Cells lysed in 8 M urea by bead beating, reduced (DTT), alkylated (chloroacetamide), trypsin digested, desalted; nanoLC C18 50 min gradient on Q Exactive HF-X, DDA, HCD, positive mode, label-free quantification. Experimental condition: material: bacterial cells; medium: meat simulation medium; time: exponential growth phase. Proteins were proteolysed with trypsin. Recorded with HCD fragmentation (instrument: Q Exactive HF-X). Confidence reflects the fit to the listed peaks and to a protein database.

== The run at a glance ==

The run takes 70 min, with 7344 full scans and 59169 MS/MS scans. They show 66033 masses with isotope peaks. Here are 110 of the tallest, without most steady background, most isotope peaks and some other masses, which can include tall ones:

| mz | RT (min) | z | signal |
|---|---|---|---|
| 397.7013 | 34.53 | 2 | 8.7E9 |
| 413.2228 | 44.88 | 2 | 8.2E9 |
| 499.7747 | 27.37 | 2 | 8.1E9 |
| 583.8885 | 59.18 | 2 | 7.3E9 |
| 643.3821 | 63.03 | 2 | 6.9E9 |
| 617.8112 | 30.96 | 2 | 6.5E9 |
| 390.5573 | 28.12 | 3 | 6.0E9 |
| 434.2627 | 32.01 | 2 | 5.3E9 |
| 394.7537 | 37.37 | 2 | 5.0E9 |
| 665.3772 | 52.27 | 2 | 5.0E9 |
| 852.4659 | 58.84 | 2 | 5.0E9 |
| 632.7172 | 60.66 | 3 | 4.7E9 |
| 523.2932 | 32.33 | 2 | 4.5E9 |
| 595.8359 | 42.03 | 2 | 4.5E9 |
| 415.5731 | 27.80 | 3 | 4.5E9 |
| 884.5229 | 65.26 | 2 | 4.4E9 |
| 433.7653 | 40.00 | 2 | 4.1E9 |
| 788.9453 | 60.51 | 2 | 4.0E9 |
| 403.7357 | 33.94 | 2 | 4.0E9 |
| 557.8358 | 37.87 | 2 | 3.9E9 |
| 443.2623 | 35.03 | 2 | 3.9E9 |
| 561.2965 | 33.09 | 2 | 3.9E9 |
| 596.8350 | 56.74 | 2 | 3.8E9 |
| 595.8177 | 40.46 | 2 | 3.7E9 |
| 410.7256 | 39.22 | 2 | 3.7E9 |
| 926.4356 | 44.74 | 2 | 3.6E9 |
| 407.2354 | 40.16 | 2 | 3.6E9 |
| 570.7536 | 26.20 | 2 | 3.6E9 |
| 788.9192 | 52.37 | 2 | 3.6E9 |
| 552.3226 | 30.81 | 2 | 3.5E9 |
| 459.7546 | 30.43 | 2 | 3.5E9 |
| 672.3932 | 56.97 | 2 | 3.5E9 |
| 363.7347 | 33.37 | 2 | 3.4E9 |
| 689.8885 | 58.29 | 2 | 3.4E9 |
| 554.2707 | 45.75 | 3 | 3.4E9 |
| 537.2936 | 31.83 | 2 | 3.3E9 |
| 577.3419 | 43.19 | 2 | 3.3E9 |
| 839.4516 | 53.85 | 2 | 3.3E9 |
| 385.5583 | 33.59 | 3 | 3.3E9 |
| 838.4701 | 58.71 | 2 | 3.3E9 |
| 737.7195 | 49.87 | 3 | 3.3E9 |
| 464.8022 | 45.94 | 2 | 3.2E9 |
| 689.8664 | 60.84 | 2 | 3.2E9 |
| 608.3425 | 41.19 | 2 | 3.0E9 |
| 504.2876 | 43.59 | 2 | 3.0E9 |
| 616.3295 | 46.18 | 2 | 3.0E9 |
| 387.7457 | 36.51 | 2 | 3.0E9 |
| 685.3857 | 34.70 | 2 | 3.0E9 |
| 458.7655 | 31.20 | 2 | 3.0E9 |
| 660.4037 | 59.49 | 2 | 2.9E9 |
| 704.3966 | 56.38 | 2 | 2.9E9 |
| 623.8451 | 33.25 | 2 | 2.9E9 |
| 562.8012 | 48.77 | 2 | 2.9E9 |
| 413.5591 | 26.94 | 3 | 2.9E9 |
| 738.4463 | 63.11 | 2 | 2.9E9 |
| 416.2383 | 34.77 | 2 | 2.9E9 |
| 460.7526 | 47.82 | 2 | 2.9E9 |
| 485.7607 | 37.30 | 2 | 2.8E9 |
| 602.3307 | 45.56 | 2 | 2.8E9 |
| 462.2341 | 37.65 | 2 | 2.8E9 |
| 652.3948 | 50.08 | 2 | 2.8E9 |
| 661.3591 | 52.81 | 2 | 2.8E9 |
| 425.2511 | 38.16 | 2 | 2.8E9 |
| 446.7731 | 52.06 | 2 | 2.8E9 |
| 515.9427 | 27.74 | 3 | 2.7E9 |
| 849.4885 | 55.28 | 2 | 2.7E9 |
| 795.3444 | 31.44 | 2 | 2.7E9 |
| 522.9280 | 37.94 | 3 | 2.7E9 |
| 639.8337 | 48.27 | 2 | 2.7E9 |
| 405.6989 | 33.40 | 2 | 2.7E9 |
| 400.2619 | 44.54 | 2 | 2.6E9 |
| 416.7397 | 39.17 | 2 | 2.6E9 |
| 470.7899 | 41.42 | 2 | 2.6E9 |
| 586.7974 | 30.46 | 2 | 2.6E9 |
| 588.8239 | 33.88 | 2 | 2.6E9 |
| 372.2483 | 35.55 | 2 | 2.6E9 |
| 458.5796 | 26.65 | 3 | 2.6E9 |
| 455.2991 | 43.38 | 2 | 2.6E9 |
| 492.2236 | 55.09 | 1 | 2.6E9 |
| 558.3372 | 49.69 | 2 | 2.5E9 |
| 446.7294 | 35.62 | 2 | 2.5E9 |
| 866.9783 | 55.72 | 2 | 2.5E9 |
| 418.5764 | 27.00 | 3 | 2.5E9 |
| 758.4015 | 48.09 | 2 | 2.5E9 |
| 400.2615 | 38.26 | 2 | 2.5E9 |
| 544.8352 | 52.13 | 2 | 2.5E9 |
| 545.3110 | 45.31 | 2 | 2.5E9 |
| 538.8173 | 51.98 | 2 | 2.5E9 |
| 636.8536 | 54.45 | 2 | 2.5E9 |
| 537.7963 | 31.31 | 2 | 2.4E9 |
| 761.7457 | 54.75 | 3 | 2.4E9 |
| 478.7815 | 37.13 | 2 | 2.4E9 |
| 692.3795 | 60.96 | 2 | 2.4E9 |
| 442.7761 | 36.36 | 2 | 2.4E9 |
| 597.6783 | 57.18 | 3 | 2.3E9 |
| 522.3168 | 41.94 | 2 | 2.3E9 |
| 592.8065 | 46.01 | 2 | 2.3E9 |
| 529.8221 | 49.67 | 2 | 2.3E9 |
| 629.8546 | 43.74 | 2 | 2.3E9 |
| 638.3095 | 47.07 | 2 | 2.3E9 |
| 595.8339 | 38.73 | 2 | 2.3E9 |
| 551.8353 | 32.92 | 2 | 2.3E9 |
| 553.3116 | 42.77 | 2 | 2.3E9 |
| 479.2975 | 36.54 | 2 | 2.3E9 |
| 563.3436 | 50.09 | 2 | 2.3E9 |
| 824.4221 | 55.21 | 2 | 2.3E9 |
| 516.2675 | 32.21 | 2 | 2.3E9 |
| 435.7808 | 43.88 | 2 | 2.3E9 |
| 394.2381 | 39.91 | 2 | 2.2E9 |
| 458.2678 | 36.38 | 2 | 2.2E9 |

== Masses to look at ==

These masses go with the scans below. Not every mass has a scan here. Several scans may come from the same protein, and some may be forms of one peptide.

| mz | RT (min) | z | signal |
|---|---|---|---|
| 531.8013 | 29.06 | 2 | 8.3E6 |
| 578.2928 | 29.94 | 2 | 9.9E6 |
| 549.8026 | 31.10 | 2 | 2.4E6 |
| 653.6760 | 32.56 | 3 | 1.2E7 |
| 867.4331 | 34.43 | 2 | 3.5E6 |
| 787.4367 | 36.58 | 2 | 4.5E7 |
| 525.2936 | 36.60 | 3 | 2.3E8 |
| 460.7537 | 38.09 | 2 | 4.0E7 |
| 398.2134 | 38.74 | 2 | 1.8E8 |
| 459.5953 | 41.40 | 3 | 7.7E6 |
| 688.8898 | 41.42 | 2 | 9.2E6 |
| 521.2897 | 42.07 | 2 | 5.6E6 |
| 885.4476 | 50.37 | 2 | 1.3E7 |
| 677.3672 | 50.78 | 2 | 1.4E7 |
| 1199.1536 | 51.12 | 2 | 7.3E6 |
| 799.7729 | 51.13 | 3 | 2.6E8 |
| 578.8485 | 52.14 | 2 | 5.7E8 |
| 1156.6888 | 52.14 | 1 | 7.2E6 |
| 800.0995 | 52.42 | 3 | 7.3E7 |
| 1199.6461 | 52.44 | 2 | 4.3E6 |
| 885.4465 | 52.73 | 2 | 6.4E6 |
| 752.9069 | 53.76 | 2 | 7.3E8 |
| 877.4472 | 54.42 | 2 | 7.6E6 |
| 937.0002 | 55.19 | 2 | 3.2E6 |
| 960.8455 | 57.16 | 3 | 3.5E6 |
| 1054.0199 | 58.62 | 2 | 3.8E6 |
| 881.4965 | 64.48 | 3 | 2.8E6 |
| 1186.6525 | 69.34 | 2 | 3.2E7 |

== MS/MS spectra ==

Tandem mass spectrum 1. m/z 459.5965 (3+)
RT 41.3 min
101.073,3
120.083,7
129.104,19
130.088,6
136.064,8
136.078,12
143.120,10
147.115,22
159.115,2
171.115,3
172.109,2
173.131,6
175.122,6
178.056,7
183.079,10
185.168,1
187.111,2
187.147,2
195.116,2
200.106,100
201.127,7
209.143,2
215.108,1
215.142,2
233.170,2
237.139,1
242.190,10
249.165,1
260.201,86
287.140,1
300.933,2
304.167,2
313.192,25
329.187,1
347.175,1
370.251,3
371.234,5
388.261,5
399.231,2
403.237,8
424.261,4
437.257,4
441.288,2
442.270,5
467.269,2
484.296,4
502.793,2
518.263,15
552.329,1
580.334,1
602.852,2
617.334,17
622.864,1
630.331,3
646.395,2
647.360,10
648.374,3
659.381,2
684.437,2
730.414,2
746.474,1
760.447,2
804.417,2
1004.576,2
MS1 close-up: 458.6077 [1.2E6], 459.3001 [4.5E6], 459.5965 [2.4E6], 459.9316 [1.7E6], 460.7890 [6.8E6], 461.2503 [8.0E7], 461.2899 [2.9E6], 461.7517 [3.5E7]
Annotated peaks:
175.122 → y1
304.167 → y2
403.237 → y3
518.263 → y4
617.334 → y5
730.414 → y6
484.296 → b4
647.360 → b5
760.447 → b6
287.140 → y2-17
467.269 → b4-17
630.331 → b5-17
101.073 → imm Q
136.078 → imm Y
Putative peptide: KNLQYIVDVER (confident)

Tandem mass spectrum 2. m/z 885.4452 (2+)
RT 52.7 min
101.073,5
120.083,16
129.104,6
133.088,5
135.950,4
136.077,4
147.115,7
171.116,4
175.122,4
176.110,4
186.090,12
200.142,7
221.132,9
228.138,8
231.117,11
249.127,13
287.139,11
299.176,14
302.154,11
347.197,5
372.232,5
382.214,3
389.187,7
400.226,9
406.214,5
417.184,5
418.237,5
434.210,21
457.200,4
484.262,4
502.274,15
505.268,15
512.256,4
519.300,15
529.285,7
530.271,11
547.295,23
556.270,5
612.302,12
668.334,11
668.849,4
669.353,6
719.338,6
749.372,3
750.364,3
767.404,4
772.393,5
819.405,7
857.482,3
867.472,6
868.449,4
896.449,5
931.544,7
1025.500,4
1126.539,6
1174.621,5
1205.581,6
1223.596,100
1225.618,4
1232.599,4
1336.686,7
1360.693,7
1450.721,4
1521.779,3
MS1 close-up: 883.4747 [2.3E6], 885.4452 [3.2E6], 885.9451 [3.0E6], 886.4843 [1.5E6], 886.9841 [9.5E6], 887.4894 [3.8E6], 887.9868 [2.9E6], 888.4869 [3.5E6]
Annotated peaks: -
Putative peptide: no confident match

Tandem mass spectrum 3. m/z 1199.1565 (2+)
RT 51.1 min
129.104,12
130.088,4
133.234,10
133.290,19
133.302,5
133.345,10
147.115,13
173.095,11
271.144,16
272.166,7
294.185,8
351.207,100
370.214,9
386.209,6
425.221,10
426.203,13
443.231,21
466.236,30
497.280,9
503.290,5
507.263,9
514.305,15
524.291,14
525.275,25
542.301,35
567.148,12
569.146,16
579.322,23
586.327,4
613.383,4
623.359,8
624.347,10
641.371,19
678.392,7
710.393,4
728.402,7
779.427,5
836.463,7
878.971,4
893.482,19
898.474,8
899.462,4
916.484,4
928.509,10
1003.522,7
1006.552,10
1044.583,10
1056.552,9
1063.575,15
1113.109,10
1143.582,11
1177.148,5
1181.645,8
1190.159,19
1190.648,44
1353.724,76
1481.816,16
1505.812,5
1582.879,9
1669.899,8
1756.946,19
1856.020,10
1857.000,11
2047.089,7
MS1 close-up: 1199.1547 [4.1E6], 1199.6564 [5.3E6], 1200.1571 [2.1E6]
Annotated peaks:
147.115 → y1
294.185 → y2
351.207 → y3
466.236 → y4
579.322 → y5
678.392 → y6
836.463 → y8
893.482 → y9
1056.552 → y10
1143.582 → y11
1353.724 → y13
1481.816 → y14
1582.879 → y15
1669.899 → y16
1756.946 → y17
878.971 → y17(2+)
1856.020 → y18
928.509 → y18(2+)
1006.552 → y20(2+)
1063.575 → y21(2+)
1113.109 → y22(2+)
173.095 → b2
272.166 → b3
386.209 → b4
443.231 → b5
542.301 → b6
641.371 → b7
728.402 → b8
916.484 → b10
1044.583 → b11
2047.089 → b21
129.104 → y1-18
130.088 → y1-17
425.221 → b5-18
426.203 → b5-17
524.291 → b6-18
525.275 → b6-17
623.359 → b7-18
624.347 → b7-17
710.393 → b8-18
898.474 → b10-18
899.462 → b10-17
514.305 → a6
1190.648 → prec-17(2+)
271.144 → internal VNG
370.214 → internal VNGV
Putative peptide: TAVNGVVSSTKPLSYGGTVIDGFK (confident)

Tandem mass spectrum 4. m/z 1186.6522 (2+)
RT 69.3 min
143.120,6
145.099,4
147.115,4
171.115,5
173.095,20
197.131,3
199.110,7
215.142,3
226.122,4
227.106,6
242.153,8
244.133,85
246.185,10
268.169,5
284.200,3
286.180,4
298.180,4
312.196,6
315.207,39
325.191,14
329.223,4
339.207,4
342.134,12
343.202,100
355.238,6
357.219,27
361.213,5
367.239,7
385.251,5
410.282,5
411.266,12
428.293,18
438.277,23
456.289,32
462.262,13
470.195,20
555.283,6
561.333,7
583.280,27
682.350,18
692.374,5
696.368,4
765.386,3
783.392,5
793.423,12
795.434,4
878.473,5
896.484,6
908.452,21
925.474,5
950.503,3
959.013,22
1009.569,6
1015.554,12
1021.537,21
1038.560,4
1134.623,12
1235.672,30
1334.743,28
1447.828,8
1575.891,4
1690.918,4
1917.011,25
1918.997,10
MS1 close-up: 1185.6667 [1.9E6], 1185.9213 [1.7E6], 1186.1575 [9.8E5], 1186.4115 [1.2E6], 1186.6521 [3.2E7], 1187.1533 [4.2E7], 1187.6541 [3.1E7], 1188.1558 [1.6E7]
Annotated peaks:
147.115 → y1
246.185 → y2
361.213 → y3
462.262 → y4
561.333 → y5
692.374 → y6
793.423 → y7
908.452 → y8
1021.537 → y9
1134.623 → y10
1235.672 → y11
1334.743 → y12
1447.828 → y13
1575.891 → y14
1690.918 → y15
1917.011 → y17
959.013 → y17(2+)
1015.554 → y18(2+)
173.095 → b2
244.133 → b3
343.202 → b4
456.289 → b5
925.474 → b9
1038.560 → b10
950.503 → y17-17(2+)
226.122 → b3-18
325.191 → b4-18
438.277 → b5-18
145.099 → a2
315.207 → a4
428.293 → a5
143.120 → internal AV-28
171.115 → internal AV
197.131 → internal TL-18
199.110 → internal PE-28
215.142 → internal TL
227.106 → internal PE
242.153 → internal QI
284.200 → internal AVL
342.134 → internal PED
355.238 → internal AAVL
470.195 → internal PEDQ
583.280 → internal PEDQI
682.350 → internal PEDQIV
Putative peptide: TAAVLPEDQIVTLIDTMVTDVK (confident)

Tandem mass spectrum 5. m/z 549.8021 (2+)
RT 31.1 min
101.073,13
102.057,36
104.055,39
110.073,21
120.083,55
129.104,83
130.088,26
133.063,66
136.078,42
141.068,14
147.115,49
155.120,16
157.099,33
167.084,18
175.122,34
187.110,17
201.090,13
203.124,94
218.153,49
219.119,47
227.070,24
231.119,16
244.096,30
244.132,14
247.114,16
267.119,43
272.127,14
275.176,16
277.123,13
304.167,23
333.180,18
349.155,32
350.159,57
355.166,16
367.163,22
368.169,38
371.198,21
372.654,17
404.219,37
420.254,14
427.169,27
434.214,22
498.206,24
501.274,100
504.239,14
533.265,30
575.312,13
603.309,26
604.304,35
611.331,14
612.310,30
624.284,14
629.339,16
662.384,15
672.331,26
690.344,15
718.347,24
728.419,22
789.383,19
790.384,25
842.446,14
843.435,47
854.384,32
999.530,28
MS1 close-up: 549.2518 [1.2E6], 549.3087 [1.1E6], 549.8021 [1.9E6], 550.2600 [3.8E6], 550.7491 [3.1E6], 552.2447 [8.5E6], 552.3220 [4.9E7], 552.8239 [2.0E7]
Annotated peaks:
147.115 → y1
275.176 → y2
404.219 → y3
501.274 → y4
629.339 → y5
843.435 → y7
999.530 → y9
157.099 → b2
371.198 → b4
130.088 → y1-17
612.310 → y5-17
129.104 → a2
272.127 → internal GVN(+0.98)
355.166 → internal QPE
101.073 → imm Q
102.057 → imm E
Putative peptide: VGVN(+0.98)VQPEQK (confident)

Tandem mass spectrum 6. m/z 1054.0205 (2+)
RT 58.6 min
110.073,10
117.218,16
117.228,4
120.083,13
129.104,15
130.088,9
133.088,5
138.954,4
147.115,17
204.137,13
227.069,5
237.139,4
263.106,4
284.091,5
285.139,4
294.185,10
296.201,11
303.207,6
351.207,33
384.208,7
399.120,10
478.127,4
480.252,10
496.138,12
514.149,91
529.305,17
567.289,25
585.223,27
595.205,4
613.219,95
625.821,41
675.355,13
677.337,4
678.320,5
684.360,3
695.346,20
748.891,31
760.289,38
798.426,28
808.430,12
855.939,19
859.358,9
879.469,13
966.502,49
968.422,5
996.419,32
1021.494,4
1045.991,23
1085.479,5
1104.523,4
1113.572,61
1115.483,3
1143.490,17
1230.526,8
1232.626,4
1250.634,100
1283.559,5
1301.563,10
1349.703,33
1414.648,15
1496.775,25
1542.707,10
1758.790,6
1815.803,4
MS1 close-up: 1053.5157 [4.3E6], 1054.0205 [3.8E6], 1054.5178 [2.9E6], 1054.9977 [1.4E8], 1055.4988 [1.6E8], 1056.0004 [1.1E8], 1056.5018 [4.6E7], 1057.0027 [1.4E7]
Annotated peaks: -
Putative peptide: unidentified

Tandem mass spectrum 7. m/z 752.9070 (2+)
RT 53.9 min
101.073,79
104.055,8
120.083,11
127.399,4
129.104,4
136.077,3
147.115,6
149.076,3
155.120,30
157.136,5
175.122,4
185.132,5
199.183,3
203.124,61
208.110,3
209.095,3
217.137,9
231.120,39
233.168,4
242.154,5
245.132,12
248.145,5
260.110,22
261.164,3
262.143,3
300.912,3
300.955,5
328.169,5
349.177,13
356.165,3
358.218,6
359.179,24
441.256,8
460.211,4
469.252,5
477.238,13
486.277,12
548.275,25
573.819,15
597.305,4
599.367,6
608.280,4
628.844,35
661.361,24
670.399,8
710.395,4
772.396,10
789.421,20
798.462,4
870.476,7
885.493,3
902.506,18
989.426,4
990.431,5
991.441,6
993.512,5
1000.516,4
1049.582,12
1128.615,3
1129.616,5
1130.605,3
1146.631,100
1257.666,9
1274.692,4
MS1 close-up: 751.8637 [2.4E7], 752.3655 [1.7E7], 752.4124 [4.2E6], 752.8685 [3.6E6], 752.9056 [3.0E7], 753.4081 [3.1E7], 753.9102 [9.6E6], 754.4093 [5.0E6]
Annotated peaks:
147.115 → y1
262.143 → y2
349.177 → y3
477.238 → y4
548.275 → y5
661.361 → y6
789.421 → y7
902.506 → y8
1049.582 → y9
1146.631 → y10
573.819 → y10(2+)
1274.692 → y11
231.120 → b2
359.179 → b3
129.104 → y1-18
460.211 → y4-17
772.396 → y7-17
1128.615 → y10-18
1257.666 → y11-17
628.844 → y11-18(2+)
203.124 → a2
157.136 → internal LA-28
185.132 → internal LA
217.137 → internal PF-28
233.168 → internal FL-28
242.154 → internal LQ
245.132 → internal PF
260.110 → internal MQ
261.164 → internal FL
358.218 → internal PFL
486.277 → internal QPFL
599.367 → internal PFLQL
670.399 → internal PFLQLA
101.073 → imm Q
104.055 → imm M
120.083 → imm F
1129.616 → y10-18 isotope
Putative peptide: VMQPFLQLAQSDK (confident)

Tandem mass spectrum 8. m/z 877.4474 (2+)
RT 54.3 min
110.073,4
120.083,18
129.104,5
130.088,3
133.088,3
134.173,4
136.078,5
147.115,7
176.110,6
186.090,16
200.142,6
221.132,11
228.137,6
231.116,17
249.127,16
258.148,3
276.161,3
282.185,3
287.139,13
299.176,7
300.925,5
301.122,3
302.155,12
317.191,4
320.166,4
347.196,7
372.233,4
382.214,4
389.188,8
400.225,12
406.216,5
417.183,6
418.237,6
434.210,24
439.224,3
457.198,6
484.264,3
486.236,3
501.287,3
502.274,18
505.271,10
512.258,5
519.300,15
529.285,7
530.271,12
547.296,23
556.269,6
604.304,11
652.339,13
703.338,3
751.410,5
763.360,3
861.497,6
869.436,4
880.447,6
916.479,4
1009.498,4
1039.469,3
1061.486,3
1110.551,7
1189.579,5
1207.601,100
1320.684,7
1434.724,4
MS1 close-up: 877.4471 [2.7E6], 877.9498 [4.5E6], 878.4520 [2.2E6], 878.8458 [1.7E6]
Annotated peaks:
147.115 → y1
276.161 → y2
347.196 → y3
418.237 → y4
505.271 → y5
652.339 → y6
751.410 → y7
880.447 → y8
1009.498 → y9
1110.551 → y10
1207.601 → y11
604.304 → y11(2+)
1320.684 → y12
1434.724 → y13
249.127 → b2
320.166 → b3
434.210 → b4
547.296 → b5
129.104 → y1-18
130.088 → y1-17
258.148 → y2-18
400.225 → y4-18
231.116 → b2-18
302.155 → b3-18
417.183 → b4-17
529.285 → b5-18
530.271 → b5-17
221.132 → a2
406.216 → a4
519.300 → a5
186.090 → internal AN
200.142 → internal NL-28
228.137 → internal NL
287.139 → internal TAN
299.176 → internal ANL
457.198 → internal PTEE
556.269 → internal PTEEV
703.338 → internal PTEEVF
120.083 → imm F
Putative peptide: FTANLPTEEVFSAAEK (confident)

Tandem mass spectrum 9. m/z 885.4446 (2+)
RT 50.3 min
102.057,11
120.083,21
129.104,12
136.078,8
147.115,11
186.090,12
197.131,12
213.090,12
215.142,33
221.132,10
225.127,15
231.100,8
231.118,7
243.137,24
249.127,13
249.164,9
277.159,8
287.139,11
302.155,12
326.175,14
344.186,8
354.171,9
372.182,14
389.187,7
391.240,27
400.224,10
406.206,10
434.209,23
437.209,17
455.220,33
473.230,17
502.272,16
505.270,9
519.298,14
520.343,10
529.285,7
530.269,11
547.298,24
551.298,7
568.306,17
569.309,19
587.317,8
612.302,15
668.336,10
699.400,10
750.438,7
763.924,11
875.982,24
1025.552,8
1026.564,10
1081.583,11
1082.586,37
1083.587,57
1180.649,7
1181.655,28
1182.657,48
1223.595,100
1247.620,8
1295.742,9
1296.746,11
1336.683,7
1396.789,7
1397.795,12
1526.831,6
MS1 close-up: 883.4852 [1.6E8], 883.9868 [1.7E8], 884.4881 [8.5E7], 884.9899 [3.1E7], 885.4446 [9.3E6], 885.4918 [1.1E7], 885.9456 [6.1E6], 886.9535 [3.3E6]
Annotated peaks: -
Putative peptide: unassigned

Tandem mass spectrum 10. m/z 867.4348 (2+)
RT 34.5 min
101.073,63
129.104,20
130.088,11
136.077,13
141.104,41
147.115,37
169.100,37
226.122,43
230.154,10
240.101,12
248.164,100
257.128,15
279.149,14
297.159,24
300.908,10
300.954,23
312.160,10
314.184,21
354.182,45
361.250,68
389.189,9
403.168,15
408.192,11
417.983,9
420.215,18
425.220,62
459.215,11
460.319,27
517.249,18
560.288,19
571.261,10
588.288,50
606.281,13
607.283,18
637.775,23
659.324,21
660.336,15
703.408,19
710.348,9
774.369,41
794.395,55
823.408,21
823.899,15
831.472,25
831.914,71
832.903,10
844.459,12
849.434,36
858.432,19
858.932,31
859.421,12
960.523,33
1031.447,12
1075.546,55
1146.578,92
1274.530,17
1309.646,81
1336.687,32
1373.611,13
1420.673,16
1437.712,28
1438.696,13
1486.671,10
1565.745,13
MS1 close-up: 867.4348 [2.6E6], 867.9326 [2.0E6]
Annotated peaks:
147.115 → y1
248.164 → y2
361.250 → y3
460.319 → y4
703.408 → y6
831.472 → y7
960.523 → y8
1075.546 → y9
1146.578 → y10
1309.646 → y11
1437.712 → y12
831.914 → y14(2+)
169.100 → b2
297.159 → b3
425.220 → b4
588.288 → b5
659.324 → b6
1373.611 → b12
129.104 → y1-18
130.088 → y1-17
230.154 → y2-18
1420.673 → y12-17
710.348 → y12-18(2+)
823.408 → y14-17(2+)
279.149 → b3-18
408.192 → b4-17
571.261 → b5-17
141.104 → a2
560.288 → a5
858.432 → prec-18(2+)
226.122 → internal PQ
257.128 → internal QQ
354.182 → internal PQQ
517.249 → internal PQQY
101.073 → imm Q
136.077 → imm Y
858.932 → prec-18(2+) isotope
Putative peptide: APQQYADEQNEVITK (confident)

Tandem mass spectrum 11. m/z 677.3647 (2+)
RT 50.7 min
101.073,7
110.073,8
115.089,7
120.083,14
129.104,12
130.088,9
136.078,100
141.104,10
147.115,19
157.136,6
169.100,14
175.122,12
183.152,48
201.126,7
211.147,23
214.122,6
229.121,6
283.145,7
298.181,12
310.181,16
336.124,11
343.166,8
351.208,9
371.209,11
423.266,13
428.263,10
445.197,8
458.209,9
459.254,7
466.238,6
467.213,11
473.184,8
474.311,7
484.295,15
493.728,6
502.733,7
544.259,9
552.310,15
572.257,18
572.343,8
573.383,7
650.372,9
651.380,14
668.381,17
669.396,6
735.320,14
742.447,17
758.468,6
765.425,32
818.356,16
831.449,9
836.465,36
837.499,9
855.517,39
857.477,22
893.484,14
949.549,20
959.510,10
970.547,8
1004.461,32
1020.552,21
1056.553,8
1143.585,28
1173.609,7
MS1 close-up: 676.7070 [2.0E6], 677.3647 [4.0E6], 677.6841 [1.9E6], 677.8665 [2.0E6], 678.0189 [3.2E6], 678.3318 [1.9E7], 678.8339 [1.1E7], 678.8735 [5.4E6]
Against scan 3, this peptide measures about 1043.58 Da lighter. The peaks in common include that scan's y1, y3, y4, y8, y9, y10 and y11.
Annotated peaks:
147.115 → y1
351.208 → y3
466.238 → y4
836.465 → y8
893.484 → y9
1056.553 → y10
1143.585 → y11
211.147 → b2
298.181 → b3
129.104 → y1-18
130.088 → y1-17
183.152 → a2
120.083 → imm F
136.078 → imm Y
Putative peptide: PLSYGGTVIDGFK (confident)

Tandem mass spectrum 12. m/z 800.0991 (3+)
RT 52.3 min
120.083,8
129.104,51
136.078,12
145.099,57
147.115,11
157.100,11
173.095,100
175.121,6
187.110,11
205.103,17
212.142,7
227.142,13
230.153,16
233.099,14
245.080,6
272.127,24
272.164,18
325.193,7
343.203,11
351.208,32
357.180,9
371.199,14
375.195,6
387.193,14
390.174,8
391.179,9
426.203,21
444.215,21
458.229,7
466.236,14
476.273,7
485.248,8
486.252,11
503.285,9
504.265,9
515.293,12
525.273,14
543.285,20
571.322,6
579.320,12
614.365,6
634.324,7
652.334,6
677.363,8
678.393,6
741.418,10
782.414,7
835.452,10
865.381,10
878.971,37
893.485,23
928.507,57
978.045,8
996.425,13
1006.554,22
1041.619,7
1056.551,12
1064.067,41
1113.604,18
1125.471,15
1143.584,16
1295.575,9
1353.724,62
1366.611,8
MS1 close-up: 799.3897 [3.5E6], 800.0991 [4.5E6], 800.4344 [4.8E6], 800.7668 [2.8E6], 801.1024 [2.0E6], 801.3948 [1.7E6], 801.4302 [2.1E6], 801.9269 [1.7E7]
Relative to scan 3, the neutral mass is about 0.98 Da heavier. The peaks in common include that scan's y6, y9, y10, y11, y13, y17(2+), y18(2+) and y20(2+). Shifted by that mass, divided by the ion's charge: that scan's b4 to 387.193, b5 to 444.215, b6 to 543.285, y21(2+) to 1064.067, y22(2+) to 1113.604.
Annotated peaks:
147.115 → y1
351.208 → y3
466.236 → y4
579.320 → y5
678.393 → y6
893.485 → y9
1056.551 → y10
1143.584 → y11
1353.724 → y13
677.363 → y13(2+)
741.418 → y14(2+)
835.452 → y16(2+)
878.971 → y17(2+)
928.507 → y18(2+)
978.045 → y19(2+)
1006.554 → y20(2+)
1064.067 → y21(2+)
1113.604 → y22(2+)
173.095 → b2
272.164 → b3
387.193 → b4
444.215 → b5
543.285 → b6
129.104 → y1-18
426.203 → b5-18
525.273 → b6-18
145.099 → a2
515.293 → a6
157.100 → internal GV
187.110 → internal VS
212.142 → internal TK-18
230.153 → internal TK
272.127 → internal VN(+0.98)G
343.203 → internal GVVS
371.199 → internal VN(+0.98)GV
375.195 → internal VSST
120.083 → imm F
136.078 → imm Y
Putative peptide: TAVN(+0.98)GVVSSTKPLSYGGTVIDGFK (confident)

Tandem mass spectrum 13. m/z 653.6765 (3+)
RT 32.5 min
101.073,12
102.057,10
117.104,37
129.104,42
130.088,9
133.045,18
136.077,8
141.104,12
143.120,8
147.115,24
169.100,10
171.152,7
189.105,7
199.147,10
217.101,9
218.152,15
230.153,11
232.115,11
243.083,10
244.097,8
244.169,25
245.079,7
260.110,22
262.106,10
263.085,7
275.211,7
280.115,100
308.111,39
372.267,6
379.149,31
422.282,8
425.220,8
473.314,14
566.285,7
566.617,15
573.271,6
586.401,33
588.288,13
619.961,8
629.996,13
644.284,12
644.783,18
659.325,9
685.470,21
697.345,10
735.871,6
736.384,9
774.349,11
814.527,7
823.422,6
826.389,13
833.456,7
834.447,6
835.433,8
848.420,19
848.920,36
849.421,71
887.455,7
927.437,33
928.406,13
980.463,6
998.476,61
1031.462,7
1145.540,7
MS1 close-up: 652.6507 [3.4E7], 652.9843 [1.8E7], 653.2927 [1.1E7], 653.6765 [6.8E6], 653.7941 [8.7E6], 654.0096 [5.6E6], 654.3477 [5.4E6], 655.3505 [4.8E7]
Against scan 10, this peptide measures about 225.15 Da heavier. Recurring here: scan 10's b2, b4, b5, b6 and y1. Moved by the same mass: that scan's y2 to 473.314 (y4 here), y3 to 586.401 (y5 here), y4 to 685.470 (y6 here).
Annotated peaks:
147.115 → y1
244.169 → y2
372.267 → y3
473.314 → y4
586.401 → y5
685.470 → y6
629.996 → y16(3+)
169.100 → b2
425.220 → b4
588.288 → b5
659.325 → b6
774.349 → b7
1031.462 → b9
129.104 → y1-18
130.088 → y1-17
823.422 → y14-17(2+)
887.455 → y15-17(2+)
849.421 → b15-18(2+)
141.104 → a2
101.073 → imm Q
102.057 → imm E
136.077 → imm Y
Putative peptide: APQQYADEQNEVITKPK (confident)

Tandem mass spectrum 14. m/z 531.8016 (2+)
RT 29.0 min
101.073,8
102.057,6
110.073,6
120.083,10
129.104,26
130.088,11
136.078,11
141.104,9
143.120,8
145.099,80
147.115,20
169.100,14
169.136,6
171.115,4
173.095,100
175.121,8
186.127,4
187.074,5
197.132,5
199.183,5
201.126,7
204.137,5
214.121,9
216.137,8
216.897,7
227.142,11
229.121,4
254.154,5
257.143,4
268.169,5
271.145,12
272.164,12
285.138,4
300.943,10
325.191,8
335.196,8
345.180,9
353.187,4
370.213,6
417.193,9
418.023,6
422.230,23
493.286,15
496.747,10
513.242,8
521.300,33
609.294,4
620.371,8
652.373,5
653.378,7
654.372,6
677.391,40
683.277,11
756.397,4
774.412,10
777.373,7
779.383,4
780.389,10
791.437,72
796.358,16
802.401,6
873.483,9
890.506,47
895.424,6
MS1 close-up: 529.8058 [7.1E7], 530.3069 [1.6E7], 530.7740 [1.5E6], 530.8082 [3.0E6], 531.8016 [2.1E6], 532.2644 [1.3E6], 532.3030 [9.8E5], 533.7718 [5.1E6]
Relative to scan 3, this peptide measures about 1334.71 Da lighter. The peaks in common include scan 3's b2, b3 and y1. Shifted by that mass: scan 3's y16 to 335.196 (y3 here), y17 to 422.230 (y4 here), y18 to 521.300 (y5 here).
Annotated peaks:
147.115 → y1
335.196 → y3
422.230 → y4
521.300 → y5
620.371 → y6
677.391 → y7
791.437 → y8
890.506 → y9
173.095 → b2
272.164 → b3
129.104 → y1-18
130.088 → y1-17
774.412 → y8-17
873.483 → y9-17
254.154 → b3-18
145.099 → a2
143.120 → internal AV-28
171.115 → internal AV
186.127 → internal VN-28
214.121 → internal VN
271.145 → internal VNG
370.213 → internal VNGV
Putative peptide: TAVNGVVSSTK (confident)

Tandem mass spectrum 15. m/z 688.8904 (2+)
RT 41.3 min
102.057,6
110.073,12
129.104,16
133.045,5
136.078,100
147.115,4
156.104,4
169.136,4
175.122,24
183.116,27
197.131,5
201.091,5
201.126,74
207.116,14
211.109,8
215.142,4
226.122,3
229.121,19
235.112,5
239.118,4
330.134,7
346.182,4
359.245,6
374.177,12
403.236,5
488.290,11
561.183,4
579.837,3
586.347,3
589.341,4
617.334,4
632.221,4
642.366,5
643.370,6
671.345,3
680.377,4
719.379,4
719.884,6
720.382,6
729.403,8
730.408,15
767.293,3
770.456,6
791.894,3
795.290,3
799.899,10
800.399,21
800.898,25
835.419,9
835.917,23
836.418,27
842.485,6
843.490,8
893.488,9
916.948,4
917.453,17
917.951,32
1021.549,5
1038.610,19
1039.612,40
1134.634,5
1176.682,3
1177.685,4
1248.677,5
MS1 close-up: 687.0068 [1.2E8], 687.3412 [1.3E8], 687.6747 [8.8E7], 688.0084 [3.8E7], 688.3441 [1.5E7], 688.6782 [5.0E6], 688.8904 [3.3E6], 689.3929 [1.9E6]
The same neutral mass as scan 1, in a different charge state and at about the same time. Recurring here: that scan's y1, y3 and y5.
Annotated peaks:
175.122 → y1
403.236 → y3
617.334 → y5
893.488 → y7
1021.549 → y8
1134.634 → y9
1248.677 → y10
226.122 → b2-17
842.485 → b7-17
680.377 → prec-17(2+)
102.057 → imm E
136.078 → imm Y
Putative peptide: KNLQYIVDVER (confident)

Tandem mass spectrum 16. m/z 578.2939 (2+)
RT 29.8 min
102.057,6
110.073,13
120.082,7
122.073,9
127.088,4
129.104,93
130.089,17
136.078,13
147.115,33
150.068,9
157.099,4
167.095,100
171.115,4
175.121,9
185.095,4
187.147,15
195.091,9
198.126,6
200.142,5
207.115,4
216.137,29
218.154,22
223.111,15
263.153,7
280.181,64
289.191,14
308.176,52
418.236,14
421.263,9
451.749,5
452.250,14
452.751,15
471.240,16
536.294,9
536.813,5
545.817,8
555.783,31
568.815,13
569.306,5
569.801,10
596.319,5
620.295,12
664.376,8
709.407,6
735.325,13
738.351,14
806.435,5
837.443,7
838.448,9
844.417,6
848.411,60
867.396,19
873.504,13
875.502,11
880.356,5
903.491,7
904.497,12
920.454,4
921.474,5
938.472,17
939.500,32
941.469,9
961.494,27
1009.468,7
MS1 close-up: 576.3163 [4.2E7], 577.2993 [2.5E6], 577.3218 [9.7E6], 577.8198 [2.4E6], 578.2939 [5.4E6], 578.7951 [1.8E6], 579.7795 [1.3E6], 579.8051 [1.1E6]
Annotated peaks:
147.115 → y1
218.154 → y2
289.191 → y3
418.236 → y4
620.295 → y6
735.325 → y7
848.411 → y8
961.494 → y9
308.176 → b2
421.263 → b3
536.294 → b4
738.351 → b6
867.396 → b7
1009.468 → b9
129.104 → y1-18
130.089 → y1-17
200.142 → y2-18
167.095 → a1
280.181 → a2
102.057 → imm E
110.073 → imm H
Putative peptide: H(+57.02)LIDSDEAAK (tentative) / (+57.02)-HLIDSDEAAK (doubtful)
The fragments leave the site open.

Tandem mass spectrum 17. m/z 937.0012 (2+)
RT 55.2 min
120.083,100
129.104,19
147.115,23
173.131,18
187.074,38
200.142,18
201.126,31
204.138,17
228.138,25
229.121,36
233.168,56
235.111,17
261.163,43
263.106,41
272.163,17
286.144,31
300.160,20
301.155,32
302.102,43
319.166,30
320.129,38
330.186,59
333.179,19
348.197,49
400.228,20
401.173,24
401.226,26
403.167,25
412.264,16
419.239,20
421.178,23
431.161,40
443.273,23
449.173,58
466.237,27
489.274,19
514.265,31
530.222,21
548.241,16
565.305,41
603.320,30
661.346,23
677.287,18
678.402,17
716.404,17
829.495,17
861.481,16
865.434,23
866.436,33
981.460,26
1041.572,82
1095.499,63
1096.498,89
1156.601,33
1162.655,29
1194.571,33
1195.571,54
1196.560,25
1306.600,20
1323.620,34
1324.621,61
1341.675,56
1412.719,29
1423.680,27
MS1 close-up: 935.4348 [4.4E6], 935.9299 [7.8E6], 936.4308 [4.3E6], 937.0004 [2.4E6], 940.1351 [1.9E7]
Annotated peaks:
147.115 → y1
333.179 → y3
489.274 → y5
603.320 → y6
716.404 → y7
829.495 → y8
1041.572 → y10
1156.601 → y11
1341.675 → y13
1412.719 → y14
261.163 → b2
348.197 → b3
129.104 → y1-18
200.142 → y2-18
201.126 → y2-17
330.186 → b3-18
443.273 → b4-18
233.168 → a2
272.163 → internal SIA
286.144 → internal VDA
120.083 → imm F
Putative peptide: FISIAGQDPDLLNGVDAK (confident)

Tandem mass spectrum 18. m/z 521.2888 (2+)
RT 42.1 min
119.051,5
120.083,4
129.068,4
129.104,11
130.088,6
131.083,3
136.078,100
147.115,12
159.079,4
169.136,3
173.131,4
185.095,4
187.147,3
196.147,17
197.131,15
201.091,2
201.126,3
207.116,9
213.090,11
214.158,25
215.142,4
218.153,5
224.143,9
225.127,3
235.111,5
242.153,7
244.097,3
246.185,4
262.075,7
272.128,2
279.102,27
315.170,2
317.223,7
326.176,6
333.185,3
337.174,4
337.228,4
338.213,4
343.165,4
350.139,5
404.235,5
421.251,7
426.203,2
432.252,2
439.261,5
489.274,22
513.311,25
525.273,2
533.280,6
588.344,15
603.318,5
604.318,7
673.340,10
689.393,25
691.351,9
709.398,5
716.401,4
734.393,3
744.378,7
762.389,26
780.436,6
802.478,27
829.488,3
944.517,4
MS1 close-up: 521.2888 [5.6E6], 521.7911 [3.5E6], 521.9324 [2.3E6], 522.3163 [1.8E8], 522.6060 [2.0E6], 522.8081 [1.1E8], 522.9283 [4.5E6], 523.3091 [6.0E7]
Compared with scan 17, this peptide measures about 831.42 Da lighter. Shared peaks include that scan's y1, y3, y5, y6, y7 and y8.
Annotated peaks:
147.115 → y1
218.153 → y2
333.185 → y3
432.252 → y4
489.274 → y5
603.318 → y6
716.401 → y7
829.488 → y8
944.517 → y9
213.090 → b2
326.176 → b3
439.261 → b4
709.398 → b7
129.104 → y1-18
130.088 → y1-17
201.126 → y2-17
315.170 → y3-18
421.251 → b4-18
185.095 → a2
Putative peptide: PDLLNGVDAK (confident)

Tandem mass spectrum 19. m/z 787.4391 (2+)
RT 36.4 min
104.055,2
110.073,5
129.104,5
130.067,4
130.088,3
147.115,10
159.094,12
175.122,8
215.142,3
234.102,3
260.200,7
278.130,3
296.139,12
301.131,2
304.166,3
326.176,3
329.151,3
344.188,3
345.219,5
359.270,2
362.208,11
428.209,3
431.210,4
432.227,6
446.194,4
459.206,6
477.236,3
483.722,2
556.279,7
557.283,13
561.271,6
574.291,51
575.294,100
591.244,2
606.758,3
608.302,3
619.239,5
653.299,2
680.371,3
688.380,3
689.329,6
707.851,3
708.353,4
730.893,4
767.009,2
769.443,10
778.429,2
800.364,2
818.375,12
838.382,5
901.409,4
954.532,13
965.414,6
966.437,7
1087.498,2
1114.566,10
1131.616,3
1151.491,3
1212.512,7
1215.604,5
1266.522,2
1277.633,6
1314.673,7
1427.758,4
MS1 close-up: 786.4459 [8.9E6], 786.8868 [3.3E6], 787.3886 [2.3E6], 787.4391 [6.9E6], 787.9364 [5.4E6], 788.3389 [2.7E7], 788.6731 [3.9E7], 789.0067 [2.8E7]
Annotated peaks:
147.115 → y1
260.200 → y2
359.270 → y3
1131.616 → y10
680.371 → y12(2+)
730.893 → y13(2+)
215.142 → b2
344.188 → b3
1215.604 → b11
608.302 → b11(2+)
1314.673 → b12
1427.758 → b13
129.104 → y1-18
130.088 → y1-17
326.176 → b3-18
778.429 → prec-18(2+)
Putative peptide: ITEVTAERGEEVLK (confident)

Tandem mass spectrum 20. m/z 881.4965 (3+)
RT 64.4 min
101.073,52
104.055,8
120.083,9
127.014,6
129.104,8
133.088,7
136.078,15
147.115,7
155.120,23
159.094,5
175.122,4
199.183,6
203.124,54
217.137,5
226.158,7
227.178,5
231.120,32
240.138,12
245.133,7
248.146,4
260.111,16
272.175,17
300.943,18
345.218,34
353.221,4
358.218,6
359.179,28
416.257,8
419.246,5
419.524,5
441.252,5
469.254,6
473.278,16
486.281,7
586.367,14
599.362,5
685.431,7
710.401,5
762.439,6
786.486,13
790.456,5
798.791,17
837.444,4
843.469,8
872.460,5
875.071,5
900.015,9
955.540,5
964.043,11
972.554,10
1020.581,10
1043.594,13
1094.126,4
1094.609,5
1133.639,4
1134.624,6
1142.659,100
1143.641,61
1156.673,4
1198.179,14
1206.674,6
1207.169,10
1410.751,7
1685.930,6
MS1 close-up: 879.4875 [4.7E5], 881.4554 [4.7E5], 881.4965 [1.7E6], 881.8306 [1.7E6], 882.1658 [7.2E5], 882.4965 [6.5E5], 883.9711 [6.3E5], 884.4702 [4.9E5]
Relative to scan 7, the neutral mass is about 1137.67 Da heavier. Shared peaks include scan 7's b2, b3 and y1. Shifted by that mass, divided by the ion's charge: scan 7's y5 to 1685.930 (y16 here), y10(2+) to 1142.659 (y21(2+) here).
Annotated peaks:
147.115 → y1
345.218 → y3
416.257 → y4
473.278 → y5
586.367 → y6
685.431 → y7
786.486 → y8
972.554 → y9
1043.594 → y10
1156.673 → y11
1685.930 → y16
843.469 → y16(2+)
900.015 → y17(2+)
964.043 → y18(2+)
1020.581 → y19(2+)
1094.126 → y20(2+)
1142.659 → y21(2+)
1206.674 → y22(2+)
231.120 → b2
359.179 → b3
129.104 → y1-18
955.540 → y9-17
1133.639 → y21-18(2+)
1198.179 → y22-17(2+)
203.124 → a2
217.137 → internal PF-28
245.133 → internal PF
260.111 → internal MQ
358.218 → internal PFL
441.252 → internal QLAQ
486.281 → internal QPFL
599.362 → internal PFLQL
101.073 → imm Q
104.055 → imm M
120.083 → imm F
159.094 → imm W
1207.169 → y22(2+) isotope
Putative peptide: VMQPFLQLAQSDKIAWTVLGAPTK (confident)

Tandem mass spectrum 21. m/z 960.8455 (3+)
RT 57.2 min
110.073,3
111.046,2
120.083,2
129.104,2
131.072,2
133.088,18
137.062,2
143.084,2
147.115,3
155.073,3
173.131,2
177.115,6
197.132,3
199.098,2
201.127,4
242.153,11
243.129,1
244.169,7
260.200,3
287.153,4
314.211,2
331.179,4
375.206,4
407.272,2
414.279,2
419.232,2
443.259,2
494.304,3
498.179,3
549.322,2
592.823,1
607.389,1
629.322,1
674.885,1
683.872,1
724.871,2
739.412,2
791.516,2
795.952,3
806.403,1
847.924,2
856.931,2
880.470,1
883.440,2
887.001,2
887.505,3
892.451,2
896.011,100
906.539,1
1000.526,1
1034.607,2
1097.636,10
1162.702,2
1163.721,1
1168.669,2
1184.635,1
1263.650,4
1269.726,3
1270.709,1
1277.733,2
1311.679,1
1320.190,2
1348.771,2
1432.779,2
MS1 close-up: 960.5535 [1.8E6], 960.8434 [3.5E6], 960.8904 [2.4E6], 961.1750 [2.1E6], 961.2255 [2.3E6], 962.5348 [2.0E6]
Annotated peaks:
147.115 → y1
244.169 → y2
414.279 → y4
1097.636 → y11
549.322 → y11(2+)
1168.669 → y12
1269.726 → y13
1432.779 → y14
1263.650 → y23(2+)
1320.190 → y24(2+)
143.084 → b2
242.153 → b3
1311.679 → b12
724.871 → b13(2+)
806.403 → b14(2+)
856.931 → b15(2+)
892.451 → b16(2+)
129.104 → y1-18
847.924 → b15-18(2+)
883.440 → b16-18(2+)
314.211 → internal LTV
110.073 → imm H
120.083 → imm F
Putative peptide: AAVLN(+0.98)DLHFESLHYTAPGTDLTVGLPK (leaning)

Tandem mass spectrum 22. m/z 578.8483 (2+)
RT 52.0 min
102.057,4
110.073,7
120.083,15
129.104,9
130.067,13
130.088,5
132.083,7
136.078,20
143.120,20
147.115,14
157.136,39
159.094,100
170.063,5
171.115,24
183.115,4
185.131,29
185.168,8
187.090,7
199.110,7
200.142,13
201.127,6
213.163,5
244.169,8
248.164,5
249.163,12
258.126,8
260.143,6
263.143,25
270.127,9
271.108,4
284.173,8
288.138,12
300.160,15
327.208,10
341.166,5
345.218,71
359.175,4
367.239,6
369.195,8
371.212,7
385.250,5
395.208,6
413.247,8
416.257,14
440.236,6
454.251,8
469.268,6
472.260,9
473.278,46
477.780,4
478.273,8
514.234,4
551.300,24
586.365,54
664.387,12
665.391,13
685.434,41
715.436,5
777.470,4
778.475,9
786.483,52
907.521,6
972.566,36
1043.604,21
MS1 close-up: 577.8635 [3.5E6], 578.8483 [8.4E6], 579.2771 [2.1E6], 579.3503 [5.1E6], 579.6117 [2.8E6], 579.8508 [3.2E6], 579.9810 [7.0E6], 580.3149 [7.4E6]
Compared with scan 20, this peptide measures about 1485.79 Da lighter. The peaks in common include that scan's y3, y4, y5, y6, y7, y8, y9 and y10.
Annotated peaks:
147.115 → y1
248.164 → y2
345.218 → y3
416.257 → y4
473.278 → y5
586.365 → y6
685.434 → y7
786.483 → y8
972.566 → y9
1043.604 → y10
185.131 → b2
371.212 → b3
472.260 → b4
129.104 → y1-18
130.088 → y1-17
327.208 → y3-18
477.780 → y9-18(2+)
478.273 → y9-17(2+)
454.251 → b4-18
157.136 → a2
143.120 → internal LG-28
171.115 → internal LG
183.115 → internal TV-18
185.168 → internal VL-28
199.110 → internal PT
201.127 → internal TV
213.163 → internal VL
258.126 → internal AW
260.143 → internal WT-28
270.127 → internal WT-18
288.138 → internal WT
341.166 → internal AWT-18
359.175 → internal AWT
159.094 → imm W
Putative peptide: IAWTVLGAPTK (confident)

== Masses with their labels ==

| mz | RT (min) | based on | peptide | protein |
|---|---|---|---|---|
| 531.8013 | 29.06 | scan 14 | TAVNGVVSSTK | Aminopeptidase (A0A1D2LEI0) |
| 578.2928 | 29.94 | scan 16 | H(+57.02)LIDSDEAAK (site uncertain) | Aminopeptidase (A0A1D2LEI0) |
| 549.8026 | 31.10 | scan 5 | VGVN(+0.98)VQPEQK | Aminopeptidase (A0A1D2LEI0) |
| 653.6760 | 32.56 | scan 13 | APQQYADEQNEVITKPK | DUF1129 domain-containing protein (A0A1D2JYV6) |
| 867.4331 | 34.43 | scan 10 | APQQYADEQNEVITK | DUF1129 domain-containing protein (A0A1D2JYV6) |
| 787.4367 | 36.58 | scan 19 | ITEVTAERGEEVLK | Aminopeptidase (A0A1D2LEI0) |
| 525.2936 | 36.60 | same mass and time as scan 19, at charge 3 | ITEVTAERGEEVLK | Aminopeptidase (A0A1D2LEI0) |
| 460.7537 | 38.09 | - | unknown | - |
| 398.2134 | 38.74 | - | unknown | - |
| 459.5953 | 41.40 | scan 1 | KNLQYIVDVER | DUF1129 domain-containing protein (A0A1D2JYV6) |
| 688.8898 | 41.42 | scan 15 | KNLQYIVDVER | DUF1129 domain-containing protein (A0A1D2JYV6) |
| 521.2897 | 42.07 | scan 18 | PDLLNGVDAK | Aminopeptidase (A0A1D2LEI0) |
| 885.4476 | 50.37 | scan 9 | unknown | - |
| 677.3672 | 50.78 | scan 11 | PLSYGGTVIDGFK | Aminopeptidase (A0A1D2LEI0) |
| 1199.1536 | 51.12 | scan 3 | TAVNGVVSSTKPLSYGGTVIDGFK | Aminopeptidase (A0A1D2LEI0) |
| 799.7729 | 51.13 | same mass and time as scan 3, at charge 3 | TAVNGVVSSTKPLSYGGTVIDGFK | Aminopeptidase (A0A1D2LEI0) |
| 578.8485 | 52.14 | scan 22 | IAWTVLGAPTK | Aminopeptidase (A0A1D2LEI0) |
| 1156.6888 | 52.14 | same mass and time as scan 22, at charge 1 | IAWTVLGAPTK | Aminopeptidase (A0A1D2LEI0) |
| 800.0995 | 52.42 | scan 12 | TAVN(+0.98)GVVSSTKPLSYGGTVIDGFK | Aminopeptidase (A0A1D2LEI0) |
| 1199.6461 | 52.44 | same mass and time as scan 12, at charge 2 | TAVN(+0.98)GVVSSTKPLSYGGTVIDGFK | Aminopeptidase (A0A1D2LEI0) |
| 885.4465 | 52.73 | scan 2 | unknown | - |
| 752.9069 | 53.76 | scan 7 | VMQPFLQLAQSDK | Aminopeptidase (A0A1D2LEI0) |
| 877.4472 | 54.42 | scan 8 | FTANLPTEEVFSAAEK | Aminopeptidase (A0A1D2LEI0) |
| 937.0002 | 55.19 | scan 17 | FISIAGQDPDLLNGVDAK | Aminopeptidase (A0A1D2LEI0) |
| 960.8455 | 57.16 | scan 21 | AAVLN(+0.98)DLHFESLHYTAPGTDLTVGLPK (uncertain) | Aminopeptidase (A0A1D2LEI0), if the peptide is right |
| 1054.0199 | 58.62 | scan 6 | unknown | - |
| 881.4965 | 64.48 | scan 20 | VMQPFLQLAQSDKIAWTVLGAPTK | Aminopeptidase (A0A1D2LEI0) |
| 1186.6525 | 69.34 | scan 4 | TAAVLPEDQIVTLIDTMVTDVK | DUF1129 domain-containing protein (A0A1D2JYV6) |

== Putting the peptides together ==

- Scans 1, 4, 10, 13 and 15: 4 peptides of DUF1129 domain-containing protein (BTBSAS_60091, A0A1D2JYV6). These scans cover residues 15-25, 29-50 and 66-82 of its 221 residues.
- Scans 3, 5, 7, 8, 11, 12, 14, 16, 17, 18, 19, 20 and 22: 12 peptides of Aminopeptidase (CNY62_08700, A0A1D2LEI0). These scans cover residues 18-27, 98-115, 127-150, 242-281 and 289-312 of its 410 residues. Scan 21 may belong here too.